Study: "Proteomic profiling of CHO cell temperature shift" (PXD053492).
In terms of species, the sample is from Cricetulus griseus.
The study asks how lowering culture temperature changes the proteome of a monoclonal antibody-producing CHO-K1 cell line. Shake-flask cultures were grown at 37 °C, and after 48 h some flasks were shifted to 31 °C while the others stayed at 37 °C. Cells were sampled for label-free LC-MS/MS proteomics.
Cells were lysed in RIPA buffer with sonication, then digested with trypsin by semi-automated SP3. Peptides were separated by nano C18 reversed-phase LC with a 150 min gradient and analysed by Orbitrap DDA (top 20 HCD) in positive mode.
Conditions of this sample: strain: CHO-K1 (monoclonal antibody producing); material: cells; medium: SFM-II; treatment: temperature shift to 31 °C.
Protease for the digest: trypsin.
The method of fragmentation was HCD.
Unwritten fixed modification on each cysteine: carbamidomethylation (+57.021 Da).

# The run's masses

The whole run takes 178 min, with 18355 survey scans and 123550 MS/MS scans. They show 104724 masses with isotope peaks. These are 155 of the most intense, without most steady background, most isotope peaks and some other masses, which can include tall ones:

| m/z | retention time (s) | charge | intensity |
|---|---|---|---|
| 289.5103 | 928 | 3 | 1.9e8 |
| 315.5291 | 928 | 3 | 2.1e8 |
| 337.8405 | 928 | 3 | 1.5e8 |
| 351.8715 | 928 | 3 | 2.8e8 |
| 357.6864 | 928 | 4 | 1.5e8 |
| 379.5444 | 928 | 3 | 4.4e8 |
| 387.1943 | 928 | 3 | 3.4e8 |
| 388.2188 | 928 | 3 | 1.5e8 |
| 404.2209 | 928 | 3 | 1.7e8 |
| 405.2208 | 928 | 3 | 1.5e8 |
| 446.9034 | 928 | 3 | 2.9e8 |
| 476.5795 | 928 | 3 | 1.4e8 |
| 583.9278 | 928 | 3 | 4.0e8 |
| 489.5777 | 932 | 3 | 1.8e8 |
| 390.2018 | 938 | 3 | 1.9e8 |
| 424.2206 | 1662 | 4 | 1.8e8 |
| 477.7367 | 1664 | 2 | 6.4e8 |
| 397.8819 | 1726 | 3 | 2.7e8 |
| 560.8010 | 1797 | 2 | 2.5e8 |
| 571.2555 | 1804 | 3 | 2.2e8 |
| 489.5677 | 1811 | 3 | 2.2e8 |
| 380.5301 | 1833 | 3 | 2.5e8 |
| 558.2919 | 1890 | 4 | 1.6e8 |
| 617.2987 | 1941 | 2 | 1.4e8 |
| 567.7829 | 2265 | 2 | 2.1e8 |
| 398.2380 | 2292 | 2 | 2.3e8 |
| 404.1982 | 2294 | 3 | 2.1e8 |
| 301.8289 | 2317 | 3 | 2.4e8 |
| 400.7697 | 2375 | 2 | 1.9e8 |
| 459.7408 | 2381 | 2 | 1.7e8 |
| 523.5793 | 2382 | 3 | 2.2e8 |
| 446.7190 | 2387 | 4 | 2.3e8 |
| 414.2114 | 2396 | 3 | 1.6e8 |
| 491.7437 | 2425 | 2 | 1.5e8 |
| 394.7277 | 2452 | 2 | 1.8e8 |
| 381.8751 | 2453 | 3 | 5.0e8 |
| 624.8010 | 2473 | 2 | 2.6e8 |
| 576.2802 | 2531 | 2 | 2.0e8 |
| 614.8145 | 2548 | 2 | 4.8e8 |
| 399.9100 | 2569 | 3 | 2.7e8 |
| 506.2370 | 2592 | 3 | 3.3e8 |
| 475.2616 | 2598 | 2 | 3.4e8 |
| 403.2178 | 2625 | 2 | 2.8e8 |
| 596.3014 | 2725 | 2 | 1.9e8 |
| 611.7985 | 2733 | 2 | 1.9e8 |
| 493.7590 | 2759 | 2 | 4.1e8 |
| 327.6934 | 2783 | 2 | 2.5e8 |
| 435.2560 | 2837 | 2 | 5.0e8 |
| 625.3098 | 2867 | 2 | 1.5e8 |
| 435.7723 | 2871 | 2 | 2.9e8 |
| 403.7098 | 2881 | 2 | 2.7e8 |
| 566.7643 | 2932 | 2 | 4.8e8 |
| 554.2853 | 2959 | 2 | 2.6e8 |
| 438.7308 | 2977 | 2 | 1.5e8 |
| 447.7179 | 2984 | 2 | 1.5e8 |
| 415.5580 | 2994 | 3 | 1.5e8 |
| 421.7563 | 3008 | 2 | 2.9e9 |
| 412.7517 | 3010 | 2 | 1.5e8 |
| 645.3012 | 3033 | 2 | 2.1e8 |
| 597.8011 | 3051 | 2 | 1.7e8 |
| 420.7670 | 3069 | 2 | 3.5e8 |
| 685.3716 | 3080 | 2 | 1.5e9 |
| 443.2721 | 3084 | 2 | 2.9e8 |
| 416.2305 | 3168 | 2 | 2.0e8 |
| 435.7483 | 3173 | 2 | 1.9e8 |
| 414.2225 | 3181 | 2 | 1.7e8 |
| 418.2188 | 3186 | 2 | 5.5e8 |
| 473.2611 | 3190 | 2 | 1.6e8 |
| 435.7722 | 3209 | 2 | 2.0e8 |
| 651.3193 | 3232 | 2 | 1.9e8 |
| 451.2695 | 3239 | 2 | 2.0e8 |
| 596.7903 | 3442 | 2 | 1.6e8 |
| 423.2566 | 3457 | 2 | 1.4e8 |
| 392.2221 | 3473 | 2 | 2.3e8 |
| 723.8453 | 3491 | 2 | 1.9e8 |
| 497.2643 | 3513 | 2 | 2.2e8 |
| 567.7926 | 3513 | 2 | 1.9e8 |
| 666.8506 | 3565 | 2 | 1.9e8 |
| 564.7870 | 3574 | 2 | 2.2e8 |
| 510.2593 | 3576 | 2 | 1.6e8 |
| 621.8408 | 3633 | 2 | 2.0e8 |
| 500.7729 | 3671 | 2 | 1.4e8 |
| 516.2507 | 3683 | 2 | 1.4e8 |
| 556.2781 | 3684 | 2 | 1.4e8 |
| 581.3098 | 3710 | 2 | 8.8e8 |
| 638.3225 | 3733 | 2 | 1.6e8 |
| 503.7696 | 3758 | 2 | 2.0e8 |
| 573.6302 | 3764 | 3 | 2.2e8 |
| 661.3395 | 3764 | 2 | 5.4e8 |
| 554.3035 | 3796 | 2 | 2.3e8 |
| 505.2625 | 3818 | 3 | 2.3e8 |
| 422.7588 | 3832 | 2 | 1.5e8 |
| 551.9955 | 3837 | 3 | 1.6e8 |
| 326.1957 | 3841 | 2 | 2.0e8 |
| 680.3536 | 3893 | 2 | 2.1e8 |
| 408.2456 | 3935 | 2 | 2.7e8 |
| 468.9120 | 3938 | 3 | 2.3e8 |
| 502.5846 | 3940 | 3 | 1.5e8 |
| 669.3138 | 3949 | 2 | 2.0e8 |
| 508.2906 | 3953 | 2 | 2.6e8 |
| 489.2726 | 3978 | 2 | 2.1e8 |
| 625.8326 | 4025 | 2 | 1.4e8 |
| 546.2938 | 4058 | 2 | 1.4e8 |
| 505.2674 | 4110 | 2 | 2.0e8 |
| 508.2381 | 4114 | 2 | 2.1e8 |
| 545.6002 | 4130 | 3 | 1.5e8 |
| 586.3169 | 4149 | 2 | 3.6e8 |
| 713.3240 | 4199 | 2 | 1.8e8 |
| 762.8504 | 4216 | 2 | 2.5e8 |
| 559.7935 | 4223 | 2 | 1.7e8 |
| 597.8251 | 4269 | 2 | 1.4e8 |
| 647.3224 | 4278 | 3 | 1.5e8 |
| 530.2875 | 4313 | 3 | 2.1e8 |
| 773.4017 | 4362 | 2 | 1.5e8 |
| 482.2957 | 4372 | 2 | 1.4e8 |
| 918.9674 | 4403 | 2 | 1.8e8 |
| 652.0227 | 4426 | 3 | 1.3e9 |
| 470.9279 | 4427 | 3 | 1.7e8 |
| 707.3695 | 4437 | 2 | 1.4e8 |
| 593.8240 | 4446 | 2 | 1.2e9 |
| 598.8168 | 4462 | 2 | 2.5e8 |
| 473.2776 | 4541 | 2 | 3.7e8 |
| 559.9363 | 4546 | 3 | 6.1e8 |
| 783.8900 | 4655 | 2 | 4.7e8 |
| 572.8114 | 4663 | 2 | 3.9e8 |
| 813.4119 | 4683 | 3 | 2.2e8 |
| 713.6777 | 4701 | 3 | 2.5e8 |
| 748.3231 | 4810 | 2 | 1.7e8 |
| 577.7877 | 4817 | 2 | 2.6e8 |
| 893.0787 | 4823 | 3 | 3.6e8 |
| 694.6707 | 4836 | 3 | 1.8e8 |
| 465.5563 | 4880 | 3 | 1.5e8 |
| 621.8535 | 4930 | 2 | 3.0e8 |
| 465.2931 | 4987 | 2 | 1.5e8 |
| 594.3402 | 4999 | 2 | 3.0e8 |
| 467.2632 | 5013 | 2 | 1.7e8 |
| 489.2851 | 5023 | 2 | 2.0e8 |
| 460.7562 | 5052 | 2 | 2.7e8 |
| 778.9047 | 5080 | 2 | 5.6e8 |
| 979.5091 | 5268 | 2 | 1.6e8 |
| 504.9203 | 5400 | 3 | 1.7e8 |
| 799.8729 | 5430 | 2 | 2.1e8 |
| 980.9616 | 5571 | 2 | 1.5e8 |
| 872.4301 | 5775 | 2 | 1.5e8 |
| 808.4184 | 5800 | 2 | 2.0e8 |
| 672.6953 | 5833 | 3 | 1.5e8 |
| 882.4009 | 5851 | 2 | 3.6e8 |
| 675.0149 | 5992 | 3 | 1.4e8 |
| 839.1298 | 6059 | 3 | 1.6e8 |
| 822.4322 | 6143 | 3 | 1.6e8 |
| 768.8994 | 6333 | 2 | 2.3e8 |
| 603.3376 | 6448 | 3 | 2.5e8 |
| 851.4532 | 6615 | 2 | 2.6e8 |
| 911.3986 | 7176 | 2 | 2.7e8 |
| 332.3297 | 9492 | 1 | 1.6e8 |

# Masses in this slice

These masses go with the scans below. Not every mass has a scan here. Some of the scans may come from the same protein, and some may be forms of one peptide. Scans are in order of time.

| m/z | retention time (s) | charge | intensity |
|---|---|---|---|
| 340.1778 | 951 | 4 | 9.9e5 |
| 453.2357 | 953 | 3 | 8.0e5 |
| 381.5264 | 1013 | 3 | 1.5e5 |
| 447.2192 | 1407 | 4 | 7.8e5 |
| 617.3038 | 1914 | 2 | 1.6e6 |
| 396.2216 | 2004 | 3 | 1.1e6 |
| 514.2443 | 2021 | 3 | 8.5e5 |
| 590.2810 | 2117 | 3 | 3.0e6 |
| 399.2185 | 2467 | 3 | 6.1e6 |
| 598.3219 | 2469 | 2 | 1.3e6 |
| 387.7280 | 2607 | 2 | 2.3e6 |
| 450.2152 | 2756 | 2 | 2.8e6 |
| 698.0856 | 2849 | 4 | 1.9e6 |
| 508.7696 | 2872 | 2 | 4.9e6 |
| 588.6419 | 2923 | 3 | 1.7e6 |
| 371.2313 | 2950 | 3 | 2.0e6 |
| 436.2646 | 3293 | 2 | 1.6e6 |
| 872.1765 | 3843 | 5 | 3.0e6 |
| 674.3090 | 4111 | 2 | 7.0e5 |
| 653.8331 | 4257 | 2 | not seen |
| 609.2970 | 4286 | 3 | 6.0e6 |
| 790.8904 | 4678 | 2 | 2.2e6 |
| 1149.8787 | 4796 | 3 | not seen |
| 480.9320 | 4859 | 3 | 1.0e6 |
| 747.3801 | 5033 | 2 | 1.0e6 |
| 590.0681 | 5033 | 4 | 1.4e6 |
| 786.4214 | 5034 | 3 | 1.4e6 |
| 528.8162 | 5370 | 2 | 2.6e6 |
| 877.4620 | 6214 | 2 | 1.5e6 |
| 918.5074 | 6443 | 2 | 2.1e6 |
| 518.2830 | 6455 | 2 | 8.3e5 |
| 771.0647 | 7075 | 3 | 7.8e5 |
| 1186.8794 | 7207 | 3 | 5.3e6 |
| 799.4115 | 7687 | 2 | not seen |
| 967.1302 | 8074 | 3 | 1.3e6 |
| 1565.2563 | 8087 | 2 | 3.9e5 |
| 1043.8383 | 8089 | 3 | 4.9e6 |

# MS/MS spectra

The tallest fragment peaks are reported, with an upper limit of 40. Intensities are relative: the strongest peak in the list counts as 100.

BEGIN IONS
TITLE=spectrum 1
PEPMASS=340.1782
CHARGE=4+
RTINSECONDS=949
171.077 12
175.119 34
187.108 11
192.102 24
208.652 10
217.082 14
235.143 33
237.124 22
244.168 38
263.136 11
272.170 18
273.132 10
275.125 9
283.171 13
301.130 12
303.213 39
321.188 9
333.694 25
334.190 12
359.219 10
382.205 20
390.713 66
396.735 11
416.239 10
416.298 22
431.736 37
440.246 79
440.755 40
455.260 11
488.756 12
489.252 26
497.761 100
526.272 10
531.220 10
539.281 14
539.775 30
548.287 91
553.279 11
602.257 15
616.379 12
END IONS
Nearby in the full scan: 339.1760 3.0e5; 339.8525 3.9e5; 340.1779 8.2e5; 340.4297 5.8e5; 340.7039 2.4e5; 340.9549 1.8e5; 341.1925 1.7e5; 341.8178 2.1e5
Hits:
1. VYTDVNTHRPR (99%)
Source protein: Casein kinase II subunit alpha (Csnk2a1, A0A9J7H3L8)
Annotated peaks: 175.119 [y1+]; 217.082 [TD internal]; 235.143 [a2+]; 263.136 [b2+]; 272.170 [y2+]; 283.171 [y4++]; 333.694 [y5++]; 382.205 [y6-NH3++]; 390.713 [y6++]; 431.736 [y7-NH3++]; 440.246 [y7++]; 488.756 [y8-H2O++]; 489.252 [y8-NH3++]; 497.761 [y8++]; 539.281 [y9-H2O++]; 539.775 [y9-NH3++]; 548.287 [y9++]
Likely interfering peptide: HYTEAIKR [z=3] - 301.130 [b2+]; 303.213 [y2+]; 416.298 [y3+]; 531.220 [b4+]; 602.257 [b5+]; 616.379 [y5+]

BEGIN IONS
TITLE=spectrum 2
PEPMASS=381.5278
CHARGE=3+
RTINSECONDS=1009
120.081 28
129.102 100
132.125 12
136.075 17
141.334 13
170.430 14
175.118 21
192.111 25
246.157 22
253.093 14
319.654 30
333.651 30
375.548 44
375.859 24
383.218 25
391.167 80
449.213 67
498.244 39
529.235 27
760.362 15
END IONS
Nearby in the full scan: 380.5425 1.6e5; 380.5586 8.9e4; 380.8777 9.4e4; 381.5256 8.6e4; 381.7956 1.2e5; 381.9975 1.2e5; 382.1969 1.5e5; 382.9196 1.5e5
Hits:
1. ERYPVDHAR (99%)
Source protein: Ribosome quality control complex subunit NEMF (LOC100771080, A0A8C2MHG6)
Annotated peaks: 136.075 [imm(Y)]; 175.118 [y1+]; 192.111 [y3++]; 246.157 [y2+]; 253.093 [DH internal]; 375.859 [prec-NH3+++]; 383.218 [y3+]; 449.213 [b3+]; 498.244 [y4+]; 529.235 [b4-NH3+]; 760.362 [b6+]

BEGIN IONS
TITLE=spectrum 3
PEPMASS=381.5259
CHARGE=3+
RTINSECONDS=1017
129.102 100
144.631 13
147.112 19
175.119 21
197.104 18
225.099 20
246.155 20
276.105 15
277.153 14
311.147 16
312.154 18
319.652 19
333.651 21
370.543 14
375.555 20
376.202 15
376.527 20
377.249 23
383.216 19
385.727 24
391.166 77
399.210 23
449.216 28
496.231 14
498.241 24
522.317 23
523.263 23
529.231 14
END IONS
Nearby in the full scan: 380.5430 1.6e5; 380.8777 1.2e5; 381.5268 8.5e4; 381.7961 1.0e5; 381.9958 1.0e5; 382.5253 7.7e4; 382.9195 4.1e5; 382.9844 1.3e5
The same precursor as scan 2 and at about the same time. Recurring here: scan 2's b3+, y1+, y2+, y3+ and y4+.
Hits:
1. ERYPVDHAR (99%)
Source protein: Ribosome quality control complex subunit NEMF (LOC100771080, A0A8C2MHG6)
Annotated peaks: 175.119 [y1+]; 246.155 [y2+]; 383.216 [y3+]; 449.216 [b3+]; 498.241 [y4+]

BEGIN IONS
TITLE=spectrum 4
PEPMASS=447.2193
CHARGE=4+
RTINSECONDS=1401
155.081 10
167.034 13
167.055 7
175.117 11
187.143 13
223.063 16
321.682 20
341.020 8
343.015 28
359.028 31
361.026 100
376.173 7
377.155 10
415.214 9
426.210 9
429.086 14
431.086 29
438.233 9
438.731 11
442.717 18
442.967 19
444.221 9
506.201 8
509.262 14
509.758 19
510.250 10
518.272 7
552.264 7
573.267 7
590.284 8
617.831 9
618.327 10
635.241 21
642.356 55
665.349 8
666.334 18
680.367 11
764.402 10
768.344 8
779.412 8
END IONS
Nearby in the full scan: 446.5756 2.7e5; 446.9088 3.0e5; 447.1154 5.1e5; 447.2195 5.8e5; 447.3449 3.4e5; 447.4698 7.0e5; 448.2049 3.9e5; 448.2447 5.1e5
Hits:
1. QAGHEEVQQHPEQLR (90%)
Source protein: Golgi integral membrane protein 4 (Golim4, G3HQ97)
Annotated peaks: 175.117 [y1+]; 321.682 [y5++]; 376.173 [b7++]; 377.155 [b4-NH3+]; 442.717 [prec-H2O++++]; 442.967 [prec-NH3++++]; 506.201 [b5-NH3+]; 509.262 [y8-H2O++]; 509.758 [y8-NH3++]; 518.272 [y8++]; 635.241 [b6-NH3+]; 642.356 [y5+]; 779.412 [y6+]

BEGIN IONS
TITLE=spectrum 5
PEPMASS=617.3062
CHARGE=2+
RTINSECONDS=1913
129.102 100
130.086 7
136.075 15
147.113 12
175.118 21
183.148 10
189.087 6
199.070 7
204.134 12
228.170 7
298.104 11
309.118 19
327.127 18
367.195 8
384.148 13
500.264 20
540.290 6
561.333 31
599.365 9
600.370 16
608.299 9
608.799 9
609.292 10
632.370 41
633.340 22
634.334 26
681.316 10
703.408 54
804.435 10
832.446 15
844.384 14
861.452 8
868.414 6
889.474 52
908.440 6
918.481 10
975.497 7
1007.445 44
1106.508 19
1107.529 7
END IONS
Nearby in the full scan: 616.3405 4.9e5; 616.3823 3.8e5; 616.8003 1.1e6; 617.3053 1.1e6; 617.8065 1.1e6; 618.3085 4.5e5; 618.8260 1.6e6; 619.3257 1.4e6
Hits:
1. ESQGEAASTVVR (99%)
Source protein: Spartin (H671_1g1417, A0A061IPX9)
Annotated peaks: 175.118 [y1+]; 189.087 [a2+]; 199.070 [b2-H2O+]; 327.127 [b3-H2O+]; 384.148 [b4-H2O+]; 500.264 [y10-H2O++]; 561.333 [y5+]; 608.299 [prec-H2O++]; 608.799 [prec-H2O++ isotope]; 632.370 [y6+]; 703.408 [y7+]; 832.446 [y8+]; 889.474 [y9+]

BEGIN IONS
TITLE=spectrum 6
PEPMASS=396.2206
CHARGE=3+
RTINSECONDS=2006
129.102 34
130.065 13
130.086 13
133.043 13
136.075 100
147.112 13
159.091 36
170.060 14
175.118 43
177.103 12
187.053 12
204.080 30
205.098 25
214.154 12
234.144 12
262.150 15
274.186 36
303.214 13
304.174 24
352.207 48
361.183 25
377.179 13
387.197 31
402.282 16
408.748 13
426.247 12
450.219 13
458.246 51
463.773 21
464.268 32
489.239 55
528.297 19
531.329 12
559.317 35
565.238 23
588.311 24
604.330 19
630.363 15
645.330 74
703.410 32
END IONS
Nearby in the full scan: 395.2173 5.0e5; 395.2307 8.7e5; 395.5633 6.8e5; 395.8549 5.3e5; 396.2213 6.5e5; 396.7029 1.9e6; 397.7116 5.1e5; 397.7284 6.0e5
Hits:
1. GGQQISDVVKR (99%)
Source protein: Ribosome quality control complex subunit NEMF (LOC100771080, A0A8C2MHG6)
Annotated peaks: 175.118 [y1+]; 303.214 [y2+]; 352.207 [y6++]; 402.282 [y3+]; 408.748 [y7++]; 463.773 [y8-H2O++]; 464.268 [y8-NH3++]; 528.297 [y9-NH3++]; 703.410 [y6+]
Likely interfering peptide: FGVQADR [z=2] - 205.098 [b2+]; 361.183 [y3+]; 489.239 [y4+]; 588.311 [y5+]; 645.330 [y6+]

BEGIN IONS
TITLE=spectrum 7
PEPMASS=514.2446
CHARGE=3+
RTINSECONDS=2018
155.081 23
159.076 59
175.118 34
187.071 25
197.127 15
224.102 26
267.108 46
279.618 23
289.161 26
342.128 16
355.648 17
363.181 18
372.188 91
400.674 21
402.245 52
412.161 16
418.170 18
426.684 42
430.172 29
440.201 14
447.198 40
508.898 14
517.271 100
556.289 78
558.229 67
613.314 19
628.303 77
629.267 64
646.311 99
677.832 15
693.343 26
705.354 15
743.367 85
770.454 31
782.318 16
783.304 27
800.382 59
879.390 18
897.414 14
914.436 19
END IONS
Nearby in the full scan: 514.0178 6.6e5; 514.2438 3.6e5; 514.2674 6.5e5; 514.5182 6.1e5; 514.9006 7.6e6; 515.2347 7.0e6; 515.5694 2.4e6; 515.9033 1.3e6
Hits:
1. DAENPDEPKEGIAR (90%)
Source protein: RAB3 GTPase activating protein subunit 2 (Rab3gap2, A0A8C2LGW3)
Annotated peaks: 159.076 [a2+]; 175.118 [y1+]; 187.071 [b2+]; 556.289 [y10++]; 613.314 [y11++]; 677.832 [y12++]; 770.454 [y7+]
Likely interfering peptide: HEYQANGPEDLNR [z=3] - 267.108 [b2+]; 289.161 [y2+]; 402.245 [y3+]; 430.172 [b3+]; 517.271 [y4+]; 558.229 [b4+]; 629.267 [b5+]; 646.311 [y5+]; 743.367 [y6+]; 800.382 [y7+]; 914.436 [y8+]

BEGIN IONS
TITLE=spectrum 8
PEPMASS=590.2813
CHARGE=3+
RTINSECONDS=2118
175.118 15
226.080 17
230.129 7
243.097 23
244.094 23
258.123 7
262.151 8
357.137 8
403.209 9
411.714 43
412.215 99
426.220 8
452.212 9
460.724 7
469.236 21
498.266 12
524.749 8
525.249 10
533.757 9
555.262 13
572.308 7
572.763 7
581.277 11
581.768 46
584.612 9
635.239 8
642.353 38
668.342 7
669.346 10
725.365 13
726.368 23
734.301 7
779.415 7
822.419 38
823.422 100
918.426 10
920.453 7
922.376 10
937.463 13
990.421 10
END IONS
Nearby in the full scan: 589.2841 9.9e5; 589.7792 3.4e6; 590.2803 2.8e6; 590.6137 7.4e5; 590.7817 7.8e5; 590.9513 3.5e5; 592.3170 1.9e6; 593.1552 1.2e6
Compared with scan 4, this peptide measures about 17.03 Da lighter. The peaks in common include scan 4's y1+, y5+ and y6+.
Hits:
1. [Gln->pyro-Glu]-QAGHEEVQQHPEQLR (90%)
Source protein: Golgi integral membrane protein 4 (Golim4, G3HQ97)
Annotated peaks: 175.118 [y1+]; 584.612 [prec-NH3+++]; 635.239 [b6+]; 642.353 [y5+]; 734.301 [b7+]; 779.415 [y6+]; 990.421 [b9+]

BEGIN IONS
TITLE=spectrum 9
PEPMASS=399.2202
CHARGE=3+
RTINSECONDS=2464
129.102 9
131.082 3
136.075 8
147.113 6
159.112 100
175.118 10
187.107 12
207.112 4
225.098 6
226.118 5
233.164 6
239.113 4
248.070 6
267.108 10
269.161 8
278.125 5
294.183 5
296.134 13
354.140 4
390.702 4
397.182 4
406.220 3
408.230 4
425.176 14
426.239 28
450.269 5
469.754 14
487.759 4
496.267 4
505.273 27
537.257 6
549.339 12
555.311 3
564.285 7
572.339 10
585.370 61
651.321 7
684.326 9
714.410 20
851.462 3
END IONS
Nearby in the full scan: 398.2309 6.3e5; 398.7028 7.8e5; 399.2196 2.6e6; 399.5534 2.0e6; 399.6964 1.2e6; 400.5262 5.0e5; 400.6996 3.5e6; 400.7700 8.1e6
Hits:
1. SVASHEPSLLR (90%)
Source protein: BH3-interacting domain death agonist (Bid, G3HQ86)
Annotated peaks: 159.112 [a2+]; 175.118 [y1+]; 187.107 [b2+]; 225.098 [SH internal]; 239.113 [HE-CO internal]; 267.108 [HE internal]; 278.125 [ASH-H2O internal]; 296.134 [ASH internal]; 354.140 [SHE internal]; 425.176 [ASHE internal]; 426.239 [y7++]; 469.754 [y8++]; 496.267 [y9-H2O++]; 505.273 [y9++]; 585.370 [y5+]; 714.410 [y6+]; 851.462 [y7+]

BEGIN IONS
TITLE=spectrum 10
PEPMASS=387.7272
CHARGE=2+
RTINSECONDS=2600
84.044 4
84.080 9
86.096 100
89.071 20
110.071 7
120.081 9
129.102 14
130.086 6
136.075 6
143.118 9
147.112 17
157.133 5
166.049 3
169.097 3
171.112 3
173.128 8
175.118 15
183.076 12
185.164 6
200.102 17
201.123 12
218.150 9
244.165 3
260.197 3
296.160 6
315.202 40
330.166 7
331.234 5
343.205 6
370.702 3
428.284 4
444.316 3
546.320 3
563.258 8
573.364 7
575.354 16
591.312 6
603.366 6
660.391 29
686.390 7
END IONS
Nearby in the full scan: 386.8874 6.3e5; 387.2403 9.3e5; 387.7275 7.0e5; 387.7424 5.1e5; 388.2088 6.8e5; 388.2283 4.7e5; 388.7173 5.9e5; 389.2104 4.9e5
Hits:
1. AQFLPAK (99%)
Source protein: THUMP domain-containing protein 1 (H671_3g9171, A0A061IDD6)
Annotated peaks: 84.044 [imm(Q-NH3)]; 84.080 [imm(K-NH3)]; 86.096 [imm(L/I)]; 120.081 [imm(F)]; 129.102 [y1-H2O+]; 130.086 [y1-NH3+]; 147.112 [y1+]; 169.097 [PA internal]; 183.076 [b2-NH3+]; 200.102 [b2+]; 201.123 [y2-NH3+]; 218.150 [y2+]; 315.202 [y3+]; 428.284 [y4+]; 575.354 [y5+]; 686.390 [y6-NH3+]

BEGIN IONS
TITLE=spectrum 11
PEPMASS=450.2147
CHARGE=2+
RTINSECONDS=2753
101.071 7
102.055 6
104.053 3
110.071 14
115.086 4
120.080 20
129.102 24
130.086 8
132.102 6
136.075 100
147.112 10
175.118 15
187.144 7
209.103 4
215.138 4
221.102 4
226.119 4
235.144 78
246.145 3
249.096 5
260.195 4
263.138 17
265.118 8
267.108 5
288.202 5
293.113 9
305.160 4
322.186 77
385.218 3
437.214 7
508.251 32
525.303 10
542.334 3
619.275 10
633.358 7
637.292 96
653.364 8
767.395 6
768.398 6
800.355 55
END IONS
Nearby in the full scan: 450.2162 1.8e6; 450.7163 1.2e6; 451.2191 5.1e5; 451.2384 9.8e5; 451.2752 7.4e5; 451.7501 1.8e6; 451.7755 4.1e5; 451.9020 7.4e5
Hits:
1. VYEADFR (99%)
Source protein: Transcription factor A, mitochondrial (Tfam, A0A8C2MNZ5)
Annotated peaks: 102.055 [imm(E)]; 120.080 [imm(F)]; 136.075 [imm(Y)]; 175.118 [y1+]; 235.144 [a2+]; 263.138 [b2+]; 265.118 [YE-CO internal]; 293.113 [YE internal]; 305.160 [y2-NH3+]; 322.186 [y2+]; 437.214 [y3+]; 508.251 [y4+]; 637.292 [y5+]; 800.355 [y6+]

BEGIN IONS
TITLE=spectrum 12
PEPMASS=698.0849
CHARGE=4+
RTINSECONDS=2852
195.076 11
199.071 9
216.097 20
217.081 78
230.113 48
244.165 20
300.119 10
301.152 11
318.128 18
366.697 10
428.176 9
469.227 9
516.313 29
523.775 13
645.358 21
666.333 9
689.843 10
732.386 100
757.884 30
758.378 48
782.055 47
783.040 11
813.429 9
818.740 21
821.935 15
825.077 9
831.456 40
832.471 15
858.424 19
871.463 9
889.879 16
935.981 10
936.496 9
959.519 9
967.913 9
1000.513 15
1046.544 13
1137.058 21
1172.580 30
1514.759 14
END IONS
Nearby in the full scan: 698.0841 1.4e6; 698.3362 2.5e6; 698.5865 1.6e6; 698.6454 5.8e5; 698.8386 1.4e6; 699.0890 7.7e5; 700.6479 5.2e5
Hits:
1. SETQAGSEEEVKPELESQVSEGSKPK (99%)
Source protein: THUMP domain-containing protein 1 (H671_3g9171, A0A061IDD6)
Annotated peaks: 199.071 [b2-H2O+]; 216.097 [SQ internal]; 217.081 [b2+]; 230.113 [TQ internal]; 244.165 [y2+]; 300.119 [b3-H2O+]; 301.152 [TQA internal]; 318.128 [b3+]; 366.697 [y7++]; 428.176 [b4-H2O+]; 469.227 [PELE internal]; 516.313 [y5+]; 523.775 [y10++]; 645.358 [y6+]; 732.386 [y7+]; 757.884 [y14++]; 758.378 [y21+++]; 782.055 [y22+++]; 813.429 [y15-NH3++]; 821.935 [y15++]; 831.456 [y8+]; 858.424 [y24+++]; 871.463 [y16++]; 935.981 [y17++]; 959.519 [y9+]; 1000.513 [y18++]; 1046.544 [y10+]; 1137.058 [y21++]; 1172.580 [y22++]; 1514.759 [y14+]

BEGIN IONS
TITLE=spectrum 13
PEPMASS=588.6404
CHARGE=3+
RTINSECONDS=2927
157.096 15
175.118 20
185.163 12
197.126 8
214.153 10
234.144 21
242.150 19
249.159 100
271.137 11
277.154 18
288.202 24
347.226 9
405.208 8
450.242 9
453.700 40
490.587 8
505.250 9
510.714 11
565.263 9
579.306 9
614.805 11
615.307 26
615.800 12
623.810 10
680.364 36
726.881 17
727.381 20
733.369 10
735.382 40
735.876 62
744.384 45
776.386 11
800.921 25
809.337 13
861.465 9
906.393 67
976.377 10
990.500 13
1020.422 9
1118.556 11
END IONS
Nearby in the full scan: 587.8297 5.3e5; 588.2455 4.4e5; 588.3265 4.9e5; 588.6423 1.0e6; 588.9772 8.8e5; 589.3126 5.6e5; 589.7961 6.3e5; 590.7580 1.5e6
Hits:
1. YLQLQQEKEQELSK (99%)
Source protein: Golgi integral membrane protein 4 (Golim4, G3HQ97)
Annotated peaks: 214.153 [LQ-CO internal]; 234.144 [y2+]; 242.150 [LQ internal]; 249.159 [a2+]; 277.154 [b2+]; 347.226 [y3+]; 405.208 [b3+]; 614.805 [y10-H2O++]; 615.307 [y10-NH3++]; 623.810 [y10++]; 680.364 [y11++]; 733.369 [y6+]; 735.382 [y12-H2O++]; 735.876 [y12-NH3++]; 744.384 [y12++]; 800.921 [y13++]; 861.465 [y7+]; 990.500 [y8+]; 1118.556 [y9+]
Likely interfering peptide: GVNPEDDFQR [z=2] - 157.096 [b2+]; 175.118 [y1+]; 271.137 [b3+]; 450.242 [y3+]; 809.337 [y6+]; 906.393 [y7+]

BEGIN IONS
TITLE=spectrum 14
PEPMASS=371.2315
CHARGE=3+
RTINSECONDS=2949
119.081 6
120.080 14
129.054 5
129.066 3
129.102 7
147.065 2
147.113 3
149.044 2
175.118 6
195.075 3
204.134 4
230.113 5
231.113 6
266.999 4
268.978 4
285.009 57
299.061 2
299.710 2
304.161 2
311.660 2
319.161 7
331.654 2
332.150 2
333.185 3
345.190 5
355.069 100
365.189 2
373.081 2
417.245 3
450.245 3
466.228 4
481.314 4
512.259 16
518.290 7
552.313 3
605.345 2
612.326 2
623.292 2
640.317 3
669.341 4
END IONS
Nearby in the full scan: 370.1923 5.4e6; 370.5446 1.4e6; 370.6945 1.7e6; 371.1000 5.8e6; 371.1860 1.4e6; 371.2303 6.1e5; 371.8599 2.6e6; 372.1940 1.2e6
Hits:
1. AAKPLLTLER (90%)
Source protein: Ribosome quality control complex subunit NEMF (LOC100771080, A0A8C2MHG6)
Annotated peaks: 175.118 [y1+]; 304.161 [y2+]; 417.245 [y3+]; 481.314 [b5+]; 518.290 [y4+]

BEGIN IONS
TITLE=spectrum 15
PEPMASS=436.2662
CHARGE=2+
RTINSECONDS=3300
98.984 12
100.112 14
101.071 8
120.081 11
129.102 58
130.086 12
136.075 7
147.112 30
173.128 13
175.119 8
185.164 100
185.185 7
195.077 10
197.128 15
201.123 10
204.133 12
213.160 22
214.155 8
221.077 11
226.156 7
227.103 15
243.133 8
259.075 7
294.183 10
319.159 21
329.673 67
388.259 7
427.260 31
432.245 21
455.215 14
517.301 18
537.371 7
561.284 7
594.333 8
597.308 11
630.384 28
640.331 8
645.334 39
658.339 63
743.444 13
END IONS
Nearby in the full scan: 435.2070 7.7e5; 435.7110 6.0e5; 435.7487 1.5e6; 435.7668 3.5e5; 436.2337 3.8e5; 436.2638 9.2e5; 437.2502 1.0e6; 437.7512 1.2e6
Hits:
1. QLNRRGK (30%)
2. QLLELQK (25%)
Another sequence also explains some of the peaks.
Annotated peaks (top candidate): 101.071 [a1+]; 129.102 [y1-H2O+]; 130.086 [y1-NH3+]; 147.112 [y1+]; 204.133 [y2+]; 214.155 [a2+]; 427.260 [prec-H2O++]; 630.384 [y5+]

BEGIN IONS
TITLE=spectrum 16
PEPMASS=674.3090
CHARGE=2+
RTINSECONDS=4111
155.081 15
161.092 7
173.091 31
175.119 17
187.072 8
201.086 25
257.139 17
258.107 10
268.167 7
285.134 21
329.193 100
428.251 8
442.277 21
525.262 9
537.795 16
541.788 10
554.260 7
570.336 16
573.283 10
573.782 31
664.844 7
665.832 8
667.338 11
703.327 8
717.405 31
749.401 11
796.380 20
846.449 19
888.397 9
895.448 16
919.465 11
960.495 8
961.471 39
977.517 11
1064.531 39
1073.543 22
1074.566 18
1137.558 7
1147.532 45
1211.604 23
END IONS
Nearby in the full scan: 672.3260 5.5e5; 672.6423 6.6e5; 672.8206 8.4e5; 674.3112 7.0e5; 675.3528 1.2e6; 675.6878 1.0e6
Hits:
1. AEGEDEFQIPGR (99%)
Source protein: Spartin (H671_1g1417, A0A061IPX9)
Annotated peaks: 155.081 [PG internal]; 173.091 [a2+]; 175.119 [y1+]; 187.072 [EG internal]; 201.086 [b2+]; 258.107 [b3+]; 268.167 [IPG internal]; 329.193 [y3+]; 442.277 [y4+]; 570.336 [y5+]; 717.405 [y6+]; 846.449 [y7+]; 961.471 [y8+]; 1147.532 [y10+]
Likely interfering peptide: SDSYVELSEYR [z=2] - 554.260 [y4+]; 667.338 [y5+]; 796.380 [y6+]; 895.448 [y7+]

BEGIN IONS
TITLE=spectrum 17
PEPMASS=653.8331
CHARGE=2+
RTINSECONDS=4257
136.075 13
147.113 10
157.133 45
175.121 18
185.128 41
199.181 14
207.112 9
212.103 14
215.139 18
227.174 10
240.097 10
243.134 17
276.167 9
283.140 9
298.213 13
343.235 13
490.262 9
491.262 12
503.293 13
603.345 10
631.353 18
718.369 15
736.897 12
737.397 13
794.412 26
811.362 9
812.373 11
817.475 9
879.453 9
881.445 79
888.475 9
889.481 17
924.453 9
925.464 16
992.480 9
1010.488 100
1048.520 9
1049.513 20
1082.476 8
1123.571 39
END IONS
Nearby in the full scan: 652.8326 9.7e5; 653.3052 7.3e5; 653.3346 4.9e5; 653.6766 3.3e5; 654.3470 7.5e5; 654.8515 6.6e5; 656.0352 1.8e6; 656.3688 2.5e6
Hits:
1. FSEDTDGVLPVK (60%)
Source protein: RAB3 GTPase activating protein subunit 2 (Rab3gap2, A0A8C2LGW3), if the peptide is right
Annotated peaks: 147.113 [y1+]; 207.112 [a2+]; 343.235 [y3+]
Likely interfering peptide: ALIESYQNLTR [z=2] - 185.128 [b2+]; 276.167 [y2+]; 298.213 [b3+]; 503.293 [y4+]; 631.353 [y5+]; 794.412 [y6+]; 881.445 [y7+]; 1010.488 [y8+]; 1123.571 [y9+]

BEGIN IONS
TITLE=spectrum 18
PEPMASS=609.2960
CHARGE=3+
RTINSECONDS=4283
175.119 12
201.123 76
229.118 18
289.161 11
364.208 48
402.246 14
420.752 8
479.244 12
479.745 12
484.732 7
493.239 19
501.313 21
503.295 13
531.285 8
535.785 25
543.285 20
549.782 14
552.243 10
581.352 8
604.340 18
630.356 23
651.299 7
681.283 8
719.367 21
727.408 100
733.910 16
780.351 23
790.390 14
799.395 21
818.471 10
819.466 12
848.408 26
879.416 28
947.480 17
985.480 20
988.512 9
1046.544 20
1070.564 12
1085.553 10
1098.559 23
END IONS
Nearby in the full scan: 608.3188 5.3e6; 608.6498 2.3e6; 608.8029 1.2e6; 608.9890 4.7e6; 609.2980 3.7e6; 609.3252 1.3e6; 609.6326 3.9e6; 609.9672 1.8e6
Hits:
1. DLEADHVVVEDTTLNR (90%)
Source protein: BolA-like protein 2 (Bola2b, G3I4G8)
Annotated peaks: 175.119 [y1+]; 201.123 [a2+]; 229.118 [b2+]; 289.161 [y2+]; 402.246 [y3+]; 503.295 [y4+]; 604.340 [y5+]; 681.283 [b6+]; 719.367 [y6+]; 780.351 [b7+]; 790.390 [y14-H2O++]; 799.395 [y14++]; 848.408 [y7+]; 879.416 [b8+]; 947.480 [y8+]; 1046.544 [y9+]

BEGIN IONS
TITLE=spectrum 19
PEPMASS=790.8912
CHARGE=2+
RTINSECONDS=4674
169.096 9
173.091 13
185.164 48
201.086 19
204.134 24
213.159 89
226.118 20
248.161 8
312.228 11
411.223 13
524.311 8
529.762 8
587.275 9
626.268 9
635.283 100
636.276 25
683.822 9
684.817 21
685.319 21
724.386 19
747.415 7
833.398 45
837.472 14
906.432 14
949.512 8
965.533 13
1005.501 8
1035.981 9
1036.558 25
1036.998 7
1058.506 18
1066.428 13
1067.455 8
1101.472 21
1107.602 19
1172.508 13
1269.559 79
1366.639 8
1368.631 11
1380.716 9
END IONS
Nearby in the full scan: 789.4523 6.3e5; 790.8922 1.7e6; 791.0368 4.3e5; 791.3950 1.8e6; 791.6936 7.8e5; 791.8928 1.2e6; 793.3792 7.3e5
Hits:
1. AEGSEAAQLAEIYTK (99%)
Source protein: ATP-binding cassette sub-family F member 3 (Abcf3, A0A8C2LA92)
Annotated peaks: 173.091 [a2+]; 201.086 [b2+]; 248.161 [y2+]; 411.223 [y3+]; 524.311 [y4+]; 724.386 [y6+]; 837.472 [y7+]; 965.533 [y8+]; 1036.558 [y9+]; 1107.602 [y10+]

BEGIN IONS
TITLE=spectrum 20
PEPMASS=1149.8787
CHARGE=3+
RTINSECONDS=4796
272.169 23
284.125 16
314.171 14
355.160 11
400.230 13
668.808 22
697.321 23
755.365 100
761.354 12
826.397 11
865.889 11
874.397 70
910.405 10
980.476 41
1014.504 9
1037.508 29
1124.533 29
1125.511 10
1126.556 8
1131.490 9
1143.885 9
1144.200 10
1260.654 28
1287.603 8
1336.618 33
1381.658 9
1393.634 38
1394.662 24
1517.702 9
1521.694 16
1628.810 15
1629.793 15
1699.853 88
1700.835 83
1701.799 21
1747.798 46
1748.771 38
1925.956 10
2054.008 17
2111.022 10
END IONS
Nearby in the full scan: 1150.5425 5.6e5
Hits:
1. AELVCLSGPHPVPEAAAPEGAGPDSGPGAPEEQPR at M+1 (90%)
Source protein: 2-(3-amino-3-carboxypropyl)histidine synthase subunit 1 (I79_014912, G3HVC7)
Annotated peaks: 272.169 [y2+]; 284.125 [PEG internal]; 314.171 [b3+]; 355.160 [EQP internal]; 400.230 [y3+]; 668.808 [y13++]; 697.321 [y14++]; 755.365 [y6+]; 761.354 [y16++]; 826.397 [y7+]; 865.889 [y18-NH3++]; 874.397 [y18++]; 980.476 [y9+]; 1037.508 [y10+]; 1124.533 [y11+]; 1143.885 [prec-NH3+++]; 1260.654 [b12+]; 1336.618 [y13+]; 1393.634 [y14+]; 1517.702 [y31++]; 1521.694 [y16+]; 1628.810 [b16+]; 1699.853 [b17+]; 1747.798 [y18+]; 1925.956 [b19+]; 2054.008 [b21+]; 2111.022 [b22+]

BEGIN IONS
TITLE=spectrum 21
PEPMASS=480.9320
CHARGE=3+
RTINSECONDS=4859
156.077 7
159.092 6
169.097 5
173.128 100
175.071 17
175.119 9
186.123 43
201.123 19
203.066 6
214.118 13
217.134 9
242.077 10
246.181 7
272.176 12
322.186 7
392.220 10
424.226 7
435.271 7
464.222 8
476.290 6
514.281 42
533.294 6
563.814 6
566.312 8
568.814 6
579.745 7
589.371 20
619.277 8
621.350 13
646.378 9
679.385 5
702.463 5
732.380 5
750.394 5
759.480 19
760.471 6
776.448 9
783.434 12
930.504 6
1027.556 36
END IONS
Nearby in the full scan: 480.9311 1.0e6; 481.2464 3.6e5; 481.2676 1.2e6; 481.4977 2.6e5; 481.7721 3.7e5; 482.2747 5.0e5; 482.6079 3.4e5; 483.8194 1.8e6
Hits:
1. TVNVPFHLALSDK (99%)
Source protein: RAB3 GTPase activating protein subunit 2 (Rab3gap2, A0A8C2LGW3)
Annotated peaks: 173.128 [a2+]; 175.071 [SD-CO internal]; 186.123 [VN-CO internal]; 201.123 [b2+]; 203.066 [SD internal]; 214.118 [VN internal]; 322.186 [HLA internal]; 392.220 [y7++]; 435.271 [HLAL internal]; 514.281 [y9++]; 533.294 [y5+]; 563.814 [y10++]; 646.378 [y6+]; 783.434 [y7+]; 930.504 [y8+]; 1027.556 [y9+]

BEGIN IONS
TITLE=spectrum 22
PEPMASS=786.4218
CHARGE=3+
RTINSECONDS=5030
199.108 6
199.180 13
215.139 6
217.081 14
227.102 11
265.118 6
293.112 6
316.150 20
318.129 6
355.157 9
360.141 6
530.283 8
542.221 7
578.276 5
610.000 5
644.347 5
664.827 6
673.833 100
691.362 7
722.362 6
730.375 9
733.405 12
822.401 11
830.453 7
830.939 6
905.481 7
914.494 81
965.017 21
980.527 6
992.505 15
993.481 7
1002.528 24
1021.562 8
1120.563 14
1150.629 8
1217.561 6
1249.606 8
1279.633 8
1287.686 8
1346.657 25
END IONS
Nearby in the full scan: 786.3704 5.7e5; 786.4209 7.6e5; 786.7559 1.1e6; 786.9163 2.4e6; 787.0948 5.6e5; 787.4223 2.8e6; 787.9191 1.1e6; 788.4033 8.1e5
Hits:
1. TDVLTPAGTTIHGLHALEQGGLR (90%)
Source protein: Pyrroline-5-carboxylate reductase 3 (H671_2g6372, A0A061IHT0)
Annotated peaks: 217.081 [b2+]; 316.150 [b3+]; 530.283 [b5+]; 644.347 [y12++]; 830.453 [y16++]; 905.481 [b18-H2O++]; 914.494 [b18++]; 965.017 [y19++]; 980.527 [y9+]; 1021.562 [y20++]; 1150.629 [y11+]; 1287.686 [y12+]
Likely interfering peptide: ILPEQGLMLTGSADK [z=2] - 578.276 [y6+]; 691.362 [y7+]; 822.401 [y8+]; 992.505 [y10+]; 1120.563 [y11+]; 1249.606 [y12+]; 1346.657 [y13+]

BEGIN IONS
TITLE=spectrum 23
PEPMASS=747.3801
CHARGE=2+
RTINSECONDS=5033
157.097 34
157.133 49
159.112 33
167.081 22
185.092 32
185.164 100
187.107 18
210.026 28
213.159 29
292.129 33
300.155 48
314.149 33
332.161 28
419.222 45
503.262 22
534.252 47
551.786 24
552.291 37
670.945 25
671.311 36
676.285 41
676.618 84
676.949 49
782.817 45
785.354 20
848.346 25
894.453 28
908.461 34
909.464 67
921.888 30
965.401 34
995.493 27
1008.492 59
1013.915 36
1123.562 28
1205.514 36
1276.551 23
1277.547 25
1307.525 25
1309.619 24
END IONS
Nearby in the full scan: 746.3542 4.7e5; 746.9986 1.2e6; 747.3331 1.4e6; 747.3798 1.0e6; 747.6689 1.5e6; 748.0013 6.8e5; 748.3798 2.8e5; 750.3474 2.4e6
Hits:
1. ALDADVYNAIATEK (90%)
Source protein: RNA ligase 1 (Rlig1, A0A8C2MLK5)
Annotated peaks: 157.133 [a2+]; 300.155 [b3+]; 909.464 [y8+]; 1123.562 [y10+]; 1309.619 [y12+]

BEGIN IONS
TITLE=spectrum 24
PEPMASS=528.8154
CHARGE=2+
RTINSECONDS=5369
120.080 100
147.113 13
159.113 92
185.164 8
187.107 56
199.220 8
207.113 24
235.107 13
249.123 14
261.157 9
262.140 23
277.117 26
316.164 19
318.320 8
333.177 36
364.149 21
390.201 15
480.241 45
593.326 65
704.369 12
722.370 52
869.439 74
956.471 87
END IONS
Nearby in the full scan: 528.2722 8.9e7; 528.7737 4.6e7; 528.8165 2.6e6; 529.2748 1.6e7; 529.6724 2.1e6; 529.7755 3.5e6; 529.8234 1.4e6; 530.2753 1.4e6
Hits: unidentified
Some peaks fit a peptide that may have been co-isolated: VSFELFADK [z=2] - 147.113 [y1+]; 187.107 [b2+]; 262.140 [y2+]; 333.177 [y3+]; 593.326 [y5+]; 722.370 [y6+]; 869.439 [y7+]; 956.471 [y8+]

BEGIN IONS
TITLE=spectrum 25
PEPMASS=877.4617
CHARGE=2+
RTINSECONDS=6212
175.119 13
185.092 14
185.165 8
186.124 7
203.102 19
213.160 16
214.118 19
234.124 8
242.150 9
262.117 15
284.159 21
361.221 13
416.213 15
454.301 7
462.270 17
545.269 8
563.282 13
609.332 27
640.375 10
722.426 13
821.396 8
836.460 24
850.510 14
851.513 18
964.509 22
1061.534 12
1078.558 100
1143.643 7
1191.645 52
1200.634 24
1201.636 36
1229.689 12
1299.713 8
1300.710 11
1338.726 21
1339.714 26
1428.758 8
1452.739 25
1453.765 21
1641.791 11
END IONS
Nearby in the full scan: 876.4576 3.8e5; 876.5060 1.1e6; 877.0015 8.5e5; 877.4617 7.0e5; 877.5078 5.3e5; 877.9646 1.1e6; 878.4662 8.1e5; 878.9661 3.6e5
Hits:
1. TTVNFINQNLFTSVR (99%)
Source protein: BH3-interacting domain death agonist (Bid, G3HQ86)
Annotated peaks: 175.119 [y1+]; 185.092 [b2-H2O+]; 186.124 [VN-CO internal]; 203.102 [b2+]; 214.118 [VN internal]; 234.124 [NF-CO internal]; 262.117 [NF internal]; 284.159 [b3-H2O+]; 361.221 [y3+]; 416.213 [b4+]; 462.270 [y4+]; 545.269 [b5-H2O+]; 563.282 [b5+]; 609.332 [y5+]; 722.426 [y6+]; 836.460 [y7+]; 964.509 [y8+]; 1061.534 [y9-NH3+]; 1078.558 [y9+]; 1191.645 [y10+]; 1338.726 [y11+]; 1452.739 [y12+]

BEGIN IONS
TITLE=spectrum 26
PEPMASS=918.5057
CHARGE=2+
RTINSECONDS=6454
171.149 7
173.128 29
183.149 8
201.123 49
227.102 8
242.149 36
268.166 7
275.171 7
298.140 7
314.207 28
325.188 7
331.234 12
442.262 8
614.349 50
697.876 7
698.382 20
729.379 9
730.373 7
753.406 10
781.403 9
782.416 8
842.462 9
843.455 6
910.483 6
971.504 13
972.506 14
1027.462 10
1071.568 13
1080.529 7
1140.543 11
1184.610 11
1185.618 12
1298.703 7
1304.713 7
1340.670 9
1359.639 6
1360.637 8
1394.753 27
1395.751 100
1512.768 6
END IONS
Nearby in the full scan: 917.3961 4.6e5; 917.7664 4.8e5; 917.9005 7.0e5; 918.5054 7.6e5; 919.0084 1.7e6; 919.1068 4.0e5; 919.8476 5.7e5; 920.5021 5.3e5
Hits: unknown

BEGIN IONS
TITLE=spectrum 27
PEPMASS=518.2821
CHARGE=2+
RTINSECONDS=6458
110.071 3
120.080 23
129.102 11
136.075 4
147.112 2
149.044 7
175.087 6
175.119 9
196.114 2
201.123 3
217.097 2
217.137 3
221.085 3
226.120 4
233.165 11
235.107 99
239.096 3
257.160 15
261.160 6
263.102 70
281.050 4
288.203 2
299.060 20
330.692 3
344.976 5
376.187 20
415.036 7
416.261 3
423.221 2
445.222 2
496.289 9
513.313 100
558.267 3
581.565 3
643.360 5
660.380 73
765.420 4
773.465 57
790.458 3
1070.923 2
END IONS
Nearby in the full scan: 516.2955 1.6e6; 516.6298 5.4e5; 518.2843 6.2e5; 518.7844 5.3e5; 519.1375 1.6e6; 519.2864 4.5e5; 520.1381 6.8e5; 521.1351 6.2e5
Hits:
1. DFLFPQLR (99%)
Source protein: RAB3 GTPase activating protein subunit 2 (Rab3gap2, A0A8C2LGW3)
Annotated peaks: 120.080 [imm(F)]; 175.119 [y1+]; 226.120 [PQ internal]; 233.165 [FL-CO internal]; 235.107 [a2+]; 257.160 [y4++]; 261.160 [FL internal]; 263.102 [b2+]; 288.203 [y2+]; 330.692 [y5++]; 376.187 [b3+]; 416.261 [y3+]; 496.289 [y4-NH3+]; 513.313 [y4+]; 643.360 [y5-NH3+]; 660.380 [y5+]; 773.465 [y6+]

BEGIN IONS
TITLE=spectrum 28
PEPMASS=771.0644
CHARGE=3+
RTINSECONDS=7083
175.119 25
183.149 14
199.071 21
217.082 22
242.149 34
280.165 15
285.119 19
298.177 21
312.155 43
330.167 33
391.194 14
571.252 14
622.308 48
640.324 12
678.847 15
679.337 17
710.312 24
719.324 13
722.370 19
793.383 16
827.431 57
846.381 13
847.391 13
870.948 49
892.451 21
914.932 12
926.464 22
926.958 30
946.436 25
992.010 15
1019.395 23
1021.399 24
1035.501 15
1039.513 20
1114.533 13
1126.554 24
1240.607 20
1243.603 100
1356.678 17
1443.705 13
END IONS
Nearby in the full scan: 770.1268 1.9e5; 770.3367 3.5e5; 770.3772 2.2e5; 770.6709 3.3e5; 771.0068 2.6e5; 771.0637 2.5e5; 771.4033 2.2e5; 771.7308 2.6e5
Hits:
1. ESILQSPLSLPSLHVFGDTDR (99%)
Source protein: 2-(3-amino-3-carboxypropyl)histidine synthase subunit 1 (I79_014912, G3HVC7)
Annotated peaks: 175.119 [y1+]; 199.071 [b2-H2O+]; 217.082 [b2+]; 242.149 [LQ internal]; 280.165 [SPL-H2O internal]; 298.177 [SPL internal]; 312.155 [b3-H2O+]; 330.167 [b3+]; 391.194 [y3+]; 622.308 [y11++]; 640.324 [b6-H2O+]; 678.847 [y12++]; 710.312 [y6+]; 722.370 [y13++]; 827.431 [y15++]; 870.948 [y16++]; 926.464 [y17-NH3++]; 926.958 [y17-NH3++ isotope]; 946.436 [y8+]; 1243.603 [y11+]; 1356.678 [y12+]; 1443.705 [y13+]

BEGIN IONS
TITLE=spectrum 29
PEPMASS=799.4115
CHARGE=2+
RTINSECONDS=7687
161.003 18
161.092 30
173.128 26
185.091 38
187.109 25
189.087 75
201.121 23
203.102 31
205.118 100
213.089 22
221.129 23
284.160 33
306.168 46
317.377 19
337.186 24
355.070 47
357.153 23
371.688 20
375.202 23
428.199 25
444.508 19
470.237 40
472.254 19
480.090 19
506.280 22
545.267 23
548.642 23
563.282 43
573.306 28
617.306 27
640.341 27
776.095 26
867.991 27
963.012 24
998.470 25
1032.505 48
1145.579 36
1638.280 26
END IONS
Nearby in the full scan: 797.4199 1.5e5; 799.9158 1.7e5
Compared with scan 25, this peptide measures about 156.10 Da lighter. Shared peaks include scan 25's b2+ and b5+. Moved by the same mass: that scan's y3+ to 205.118 (y2+ here), y4+ to 306.168 (y3+ here).
Hits:
1. TTVNFINQNLFTSV (90%)
Source protein: BH3-interacting domain death agonist (Bid, G3HQ86)
Annotated peaks: 185.091 [b2-H2O+]; 187.109 [y2-H2O+]; 203.102 [b2+]; 205.118 [y2+]; 284.160 [b3-H2O+]; 306.168 [y3+]; 357.153 [NQN internal]; 375.202 [NFI internal]; 470.237 [INQN internal]; 545.267 [b5-H2O+]; 563.282 [b5+]; 1032.505 [b9+]; 1145.579 [b10+]

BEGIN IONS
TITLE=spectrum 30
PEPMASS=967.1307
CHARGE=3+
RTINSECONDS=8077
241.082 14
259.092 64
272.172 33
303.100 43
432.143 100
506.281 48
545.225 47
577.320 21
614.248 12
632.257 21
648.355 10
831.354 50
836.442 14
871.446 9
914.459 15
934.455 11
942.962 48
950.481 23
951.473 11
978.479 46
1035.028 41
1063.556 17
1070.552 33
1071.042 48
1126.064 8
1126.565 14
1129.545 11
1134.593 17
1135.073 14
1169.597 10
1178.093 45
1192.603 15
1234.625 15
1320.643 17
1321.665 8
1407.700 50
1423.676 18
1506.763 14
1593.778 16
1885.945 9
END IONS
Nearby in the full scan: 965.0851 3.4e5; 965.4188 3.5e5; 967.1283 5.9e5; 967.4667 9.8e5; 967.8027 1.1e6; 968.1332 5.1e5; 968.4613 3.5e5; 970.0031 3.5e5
Hits:
1. [Acetyl]-MEELSQALAGSFSVSQELNSTAAPHPR (99%)
Source protein: Snurportin-1 (Snupn, A0A8C2LGB4)
Annotated peaks: 241.082 [EE-H2O internal]; 259.092 [EE internal]; 272.172 [y2+]; 303.100 [b2+]; 432.143 [b3+]; 506.281 [y4+]; 545.225 [b4+]; 577.320 [y5+]; 614.248 [b5-H2O+]; 632.257 [b5+]; 648.355 [y6+]; 831.354 [b7+]; 836.442 [y8+]; 914.459 [y17++]; 934.455 [y18-NH3++]; 942.962 [y18++]; 950.481 [y9+]; 978.479 [y19++]; 1035.028 [y20++]; 1063.556 [y10+]; 1070.552 [y21++]; 1126.064 [y22-NH3++]; 1126.565 [y22-NH3++ isotope]; 1178.093 [y23++]; 1192.603 [y11+]; 1234.625 [y24++]; 1320.643 [y12+]; 1407.700 [y13+]; 1506.763 [y14+]; 1593.778 [y15+]

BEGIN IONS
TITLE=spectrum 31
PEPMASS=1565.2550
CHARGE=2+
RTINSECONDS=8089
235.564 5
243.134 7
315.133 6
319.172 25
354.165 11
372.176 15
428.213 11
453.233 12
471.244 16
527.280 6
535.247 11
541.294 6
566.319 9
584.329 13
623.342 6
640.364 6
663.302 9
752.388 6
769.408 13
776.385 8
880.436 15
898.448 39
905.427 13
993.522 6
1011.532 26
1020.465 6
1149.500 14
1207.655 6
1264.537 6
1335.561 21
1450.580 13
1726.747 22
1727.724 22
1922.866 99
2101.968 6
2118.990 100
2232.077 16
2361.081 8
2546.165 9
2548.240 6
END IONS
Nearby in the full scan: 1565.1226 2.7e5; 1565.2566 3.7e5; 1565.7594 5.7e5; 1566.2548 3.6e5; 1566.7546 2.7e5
Hits:
1. ELEVLGQELPVPVYLDADEDELQTDGSR (99%)
Source protein: BH3-interacting domain death agonist (Bid, G3HQ86)
Annotated peaks: 243.134 [b2+]; 319.172 [y3+]; 354.165 [b3-H2O+]; 372.176 [b3+]; 428.213 [LGQE internal]; 453.233 [b4-H2O+]; 471.244 [b4+]; 535.247 [y5+]; 566.319 [b5-H2O+]; 584.329 [b5+]; 623.342 [b6-H2O+]; 663.302 [y6+]; 752.388 [b7-NH3+]; 769.408 [b7+]; 776.385 [y7+]; 880.436 [b8-H2O+]; 898.448 [b8+]; 905.427 [y8+]; 993.522 [b9-H2O+]; 1011.532 [b9+]; 1020.465 [y9+]; 1149.500 [y10+]; 1207.655 [b11+]; 1264.537 [y11+]; 1335.561 [y12+]; 1450.580 [y13+]; 1726.747 [y15+]; 1922.866 [y17+]; 2101.968 [y19-NH3+]; 2118.990 [y19+]; 2232.077 [y20+]; 2361.081 [y21+]; 2546.165 [y23+]

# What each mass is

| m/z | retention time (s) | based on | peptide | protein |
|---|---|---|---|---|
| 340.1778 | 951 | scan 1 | VYTDVNTHRPR | Csnk2a1 |
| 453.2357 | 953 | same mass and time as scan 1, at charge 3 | VYTDVNTHRPR | Csnk2a1 |
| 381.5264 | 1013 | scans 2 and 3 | ERYPVDHAR | Ribosome quality control complex subunit NEMF (A0A8C2MHG6) |
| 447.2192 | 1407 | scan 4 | QAGHEEVQQHPEQLR | Golim4 |
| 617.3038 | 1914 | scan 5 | ESQGEAASTVVR | Spartin (A0A061IPX9) |
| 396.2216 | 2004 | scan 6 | GGQQISDVVKR | Ribosome quality control complex subunit NEMF (A0A8C2MHG6) |
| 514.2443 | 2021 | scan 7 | DAENPDEPKEGIAR | Rab3gap2 |
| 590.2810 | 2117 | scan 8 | [Gln->pyro-Glu]-QAGHEEVQQHPEQLR | Golim4 |
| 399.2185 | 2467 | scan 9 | SVASHEPSLLR | Bid |
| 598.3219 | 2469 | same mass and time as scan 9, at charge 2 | SVASHEPSLLR | Bid |
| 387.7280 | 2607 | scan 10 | AQFLPAK | THUMP domain-containing protein 1 (A0A061IDD6) |
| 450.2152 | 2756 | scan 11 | VYEADFR | Tfam |
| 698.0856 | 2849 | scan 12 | SETQAGSEEEVKPELESQVSEGSKPK | THUMP domain-containing protein 1 (A0A061IDD6) |
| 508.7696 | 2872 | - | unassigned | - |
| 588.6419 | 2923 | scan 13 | YLQLQQEKEQELSK | Golim4 |
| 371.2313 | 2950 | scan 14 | AAKPLLTLER | Ribosome quality control complex subunit NEMF (A0A8C2MHG6) |
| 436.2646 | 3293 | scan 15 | QLNRRGK (only a guess) | - |
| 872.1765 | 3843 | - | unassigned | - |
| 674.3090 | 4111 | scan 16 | AEGEDEFQIPGR | Spartin (A0A061IPX9) |
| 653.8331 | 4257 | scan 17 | FSEDTDGVLPVK (uncertain) | Rab3gap2, if the peptide is right |
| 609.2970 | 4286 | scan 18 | DLEADHVVVEDTTLNR | Bola2b |
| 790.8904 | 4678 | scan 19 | AEGSEAAQLAEIYTK | Abcf3 |
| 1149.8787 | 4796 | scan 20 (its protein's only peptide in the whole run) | AELVCLSGPHPVPEAAAPEGAGPDSGPGAPEEQPR at M+1 | 2-(3-amino-3-carboxypropyl)histidine synthase subunit 1 (G3HVC7) (rests on one peptide) |
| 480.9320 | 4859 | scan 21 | TVNVPFHLALSDK | Rab3gap2 |
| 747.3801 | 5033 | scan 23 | ALDADVYNAIATEK | Rlig1 |
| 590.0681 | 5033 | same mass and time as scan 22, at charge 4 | TDVLTPAGTTIHGLHALEQGGLR | Pyrroline-5-carboxylate reductase 3 (A0A061IHT0) |
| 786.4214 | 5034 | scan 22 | TDVLTPAGTTIHGLHALEQGGLR | Pyrroline-5-carboxylate reductase 3 (A0A061IHT0) |
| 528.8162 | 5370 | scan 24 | unassigned | - |
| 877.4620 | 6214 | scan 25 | TTVNFINQNLFTSVR | Bid |
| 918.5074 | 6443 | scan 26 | unassigned | - |
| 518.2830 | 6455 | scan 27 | DFLFPQLR | Rab3gap2 |
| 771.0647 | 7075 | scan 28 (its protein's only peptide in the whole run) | ESILQSPLSLPSLHVFGDTDR | 2-(3-amino-3-carboxypropyl)histidine synthase subunit 1 (G3HVC7) (rests on one peptide) |
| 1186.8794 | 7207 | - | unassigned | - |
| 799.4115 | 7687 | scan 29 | TTVNFINQNLFTSV | Bid |
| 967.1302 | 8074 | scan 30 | [Acetyl]-MEELSQALAGSFSVSQELNSTAAPHPR | Snupn |
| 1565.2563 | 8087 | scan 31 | ELEVLGQELPVPVYLDADEDELQTDGSR | Bid |
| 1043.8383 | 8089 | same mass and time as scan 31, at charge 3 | ELEVLGQELPVPVYLDADEDELQTDGSR | Bid |

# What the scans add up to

- Scans 2, 3, 6 and 14: 3 peptides of Ribosome quality control complex subunit NEMF (LOC100771080, A0A8C2MHG6). These scans cover residues 151-169 and 928-938 of its 1073 residues.
- Scans 4, 8 and 13: 2 peptides of Golgi integral membrane protein 4 (Golim4, G3HQ97). These scans cover residues 157-170 and 457-471 of its 687 residues.
- Scans 5 and 16: 2 peptides of Spartin (H671_1g1417, A0A061IPX9). These scans cover residues 343-354 and 685-696 of its 715 residues.
- Scans 7, 21 and 27: 3 peptides of RAB3 GTPase activating protein subunit 2 (Rab3gap2, A0A8C2LGW3). These scans cover residues 19-26, 533-545 and 963-976 of its 1389 residues. Scan 17 may belong here too.
- Scans 9, 25, 29 and 31: 4 peptides of BH3-interacting domain death agonist (Bid, G3HQ86). These scans cover residues 35-62, 157-167 and 172-186 of its 194 residues.
- Scans 10 and 12: 2 peptides of THUMP domain-containing protein 1 (H671_3g9171, A0A061IDD6). These scans cover residues 20-26 and 329-354 of its 430 residues.
- Scans 20 and 28: 2 peptides of 2-(3-amino-3-carboxypropyl)histidine synthase subunit 1 (I79_014912, G3HVC7). These scans cover residues 468-502 and 591-611 of its 658 residues.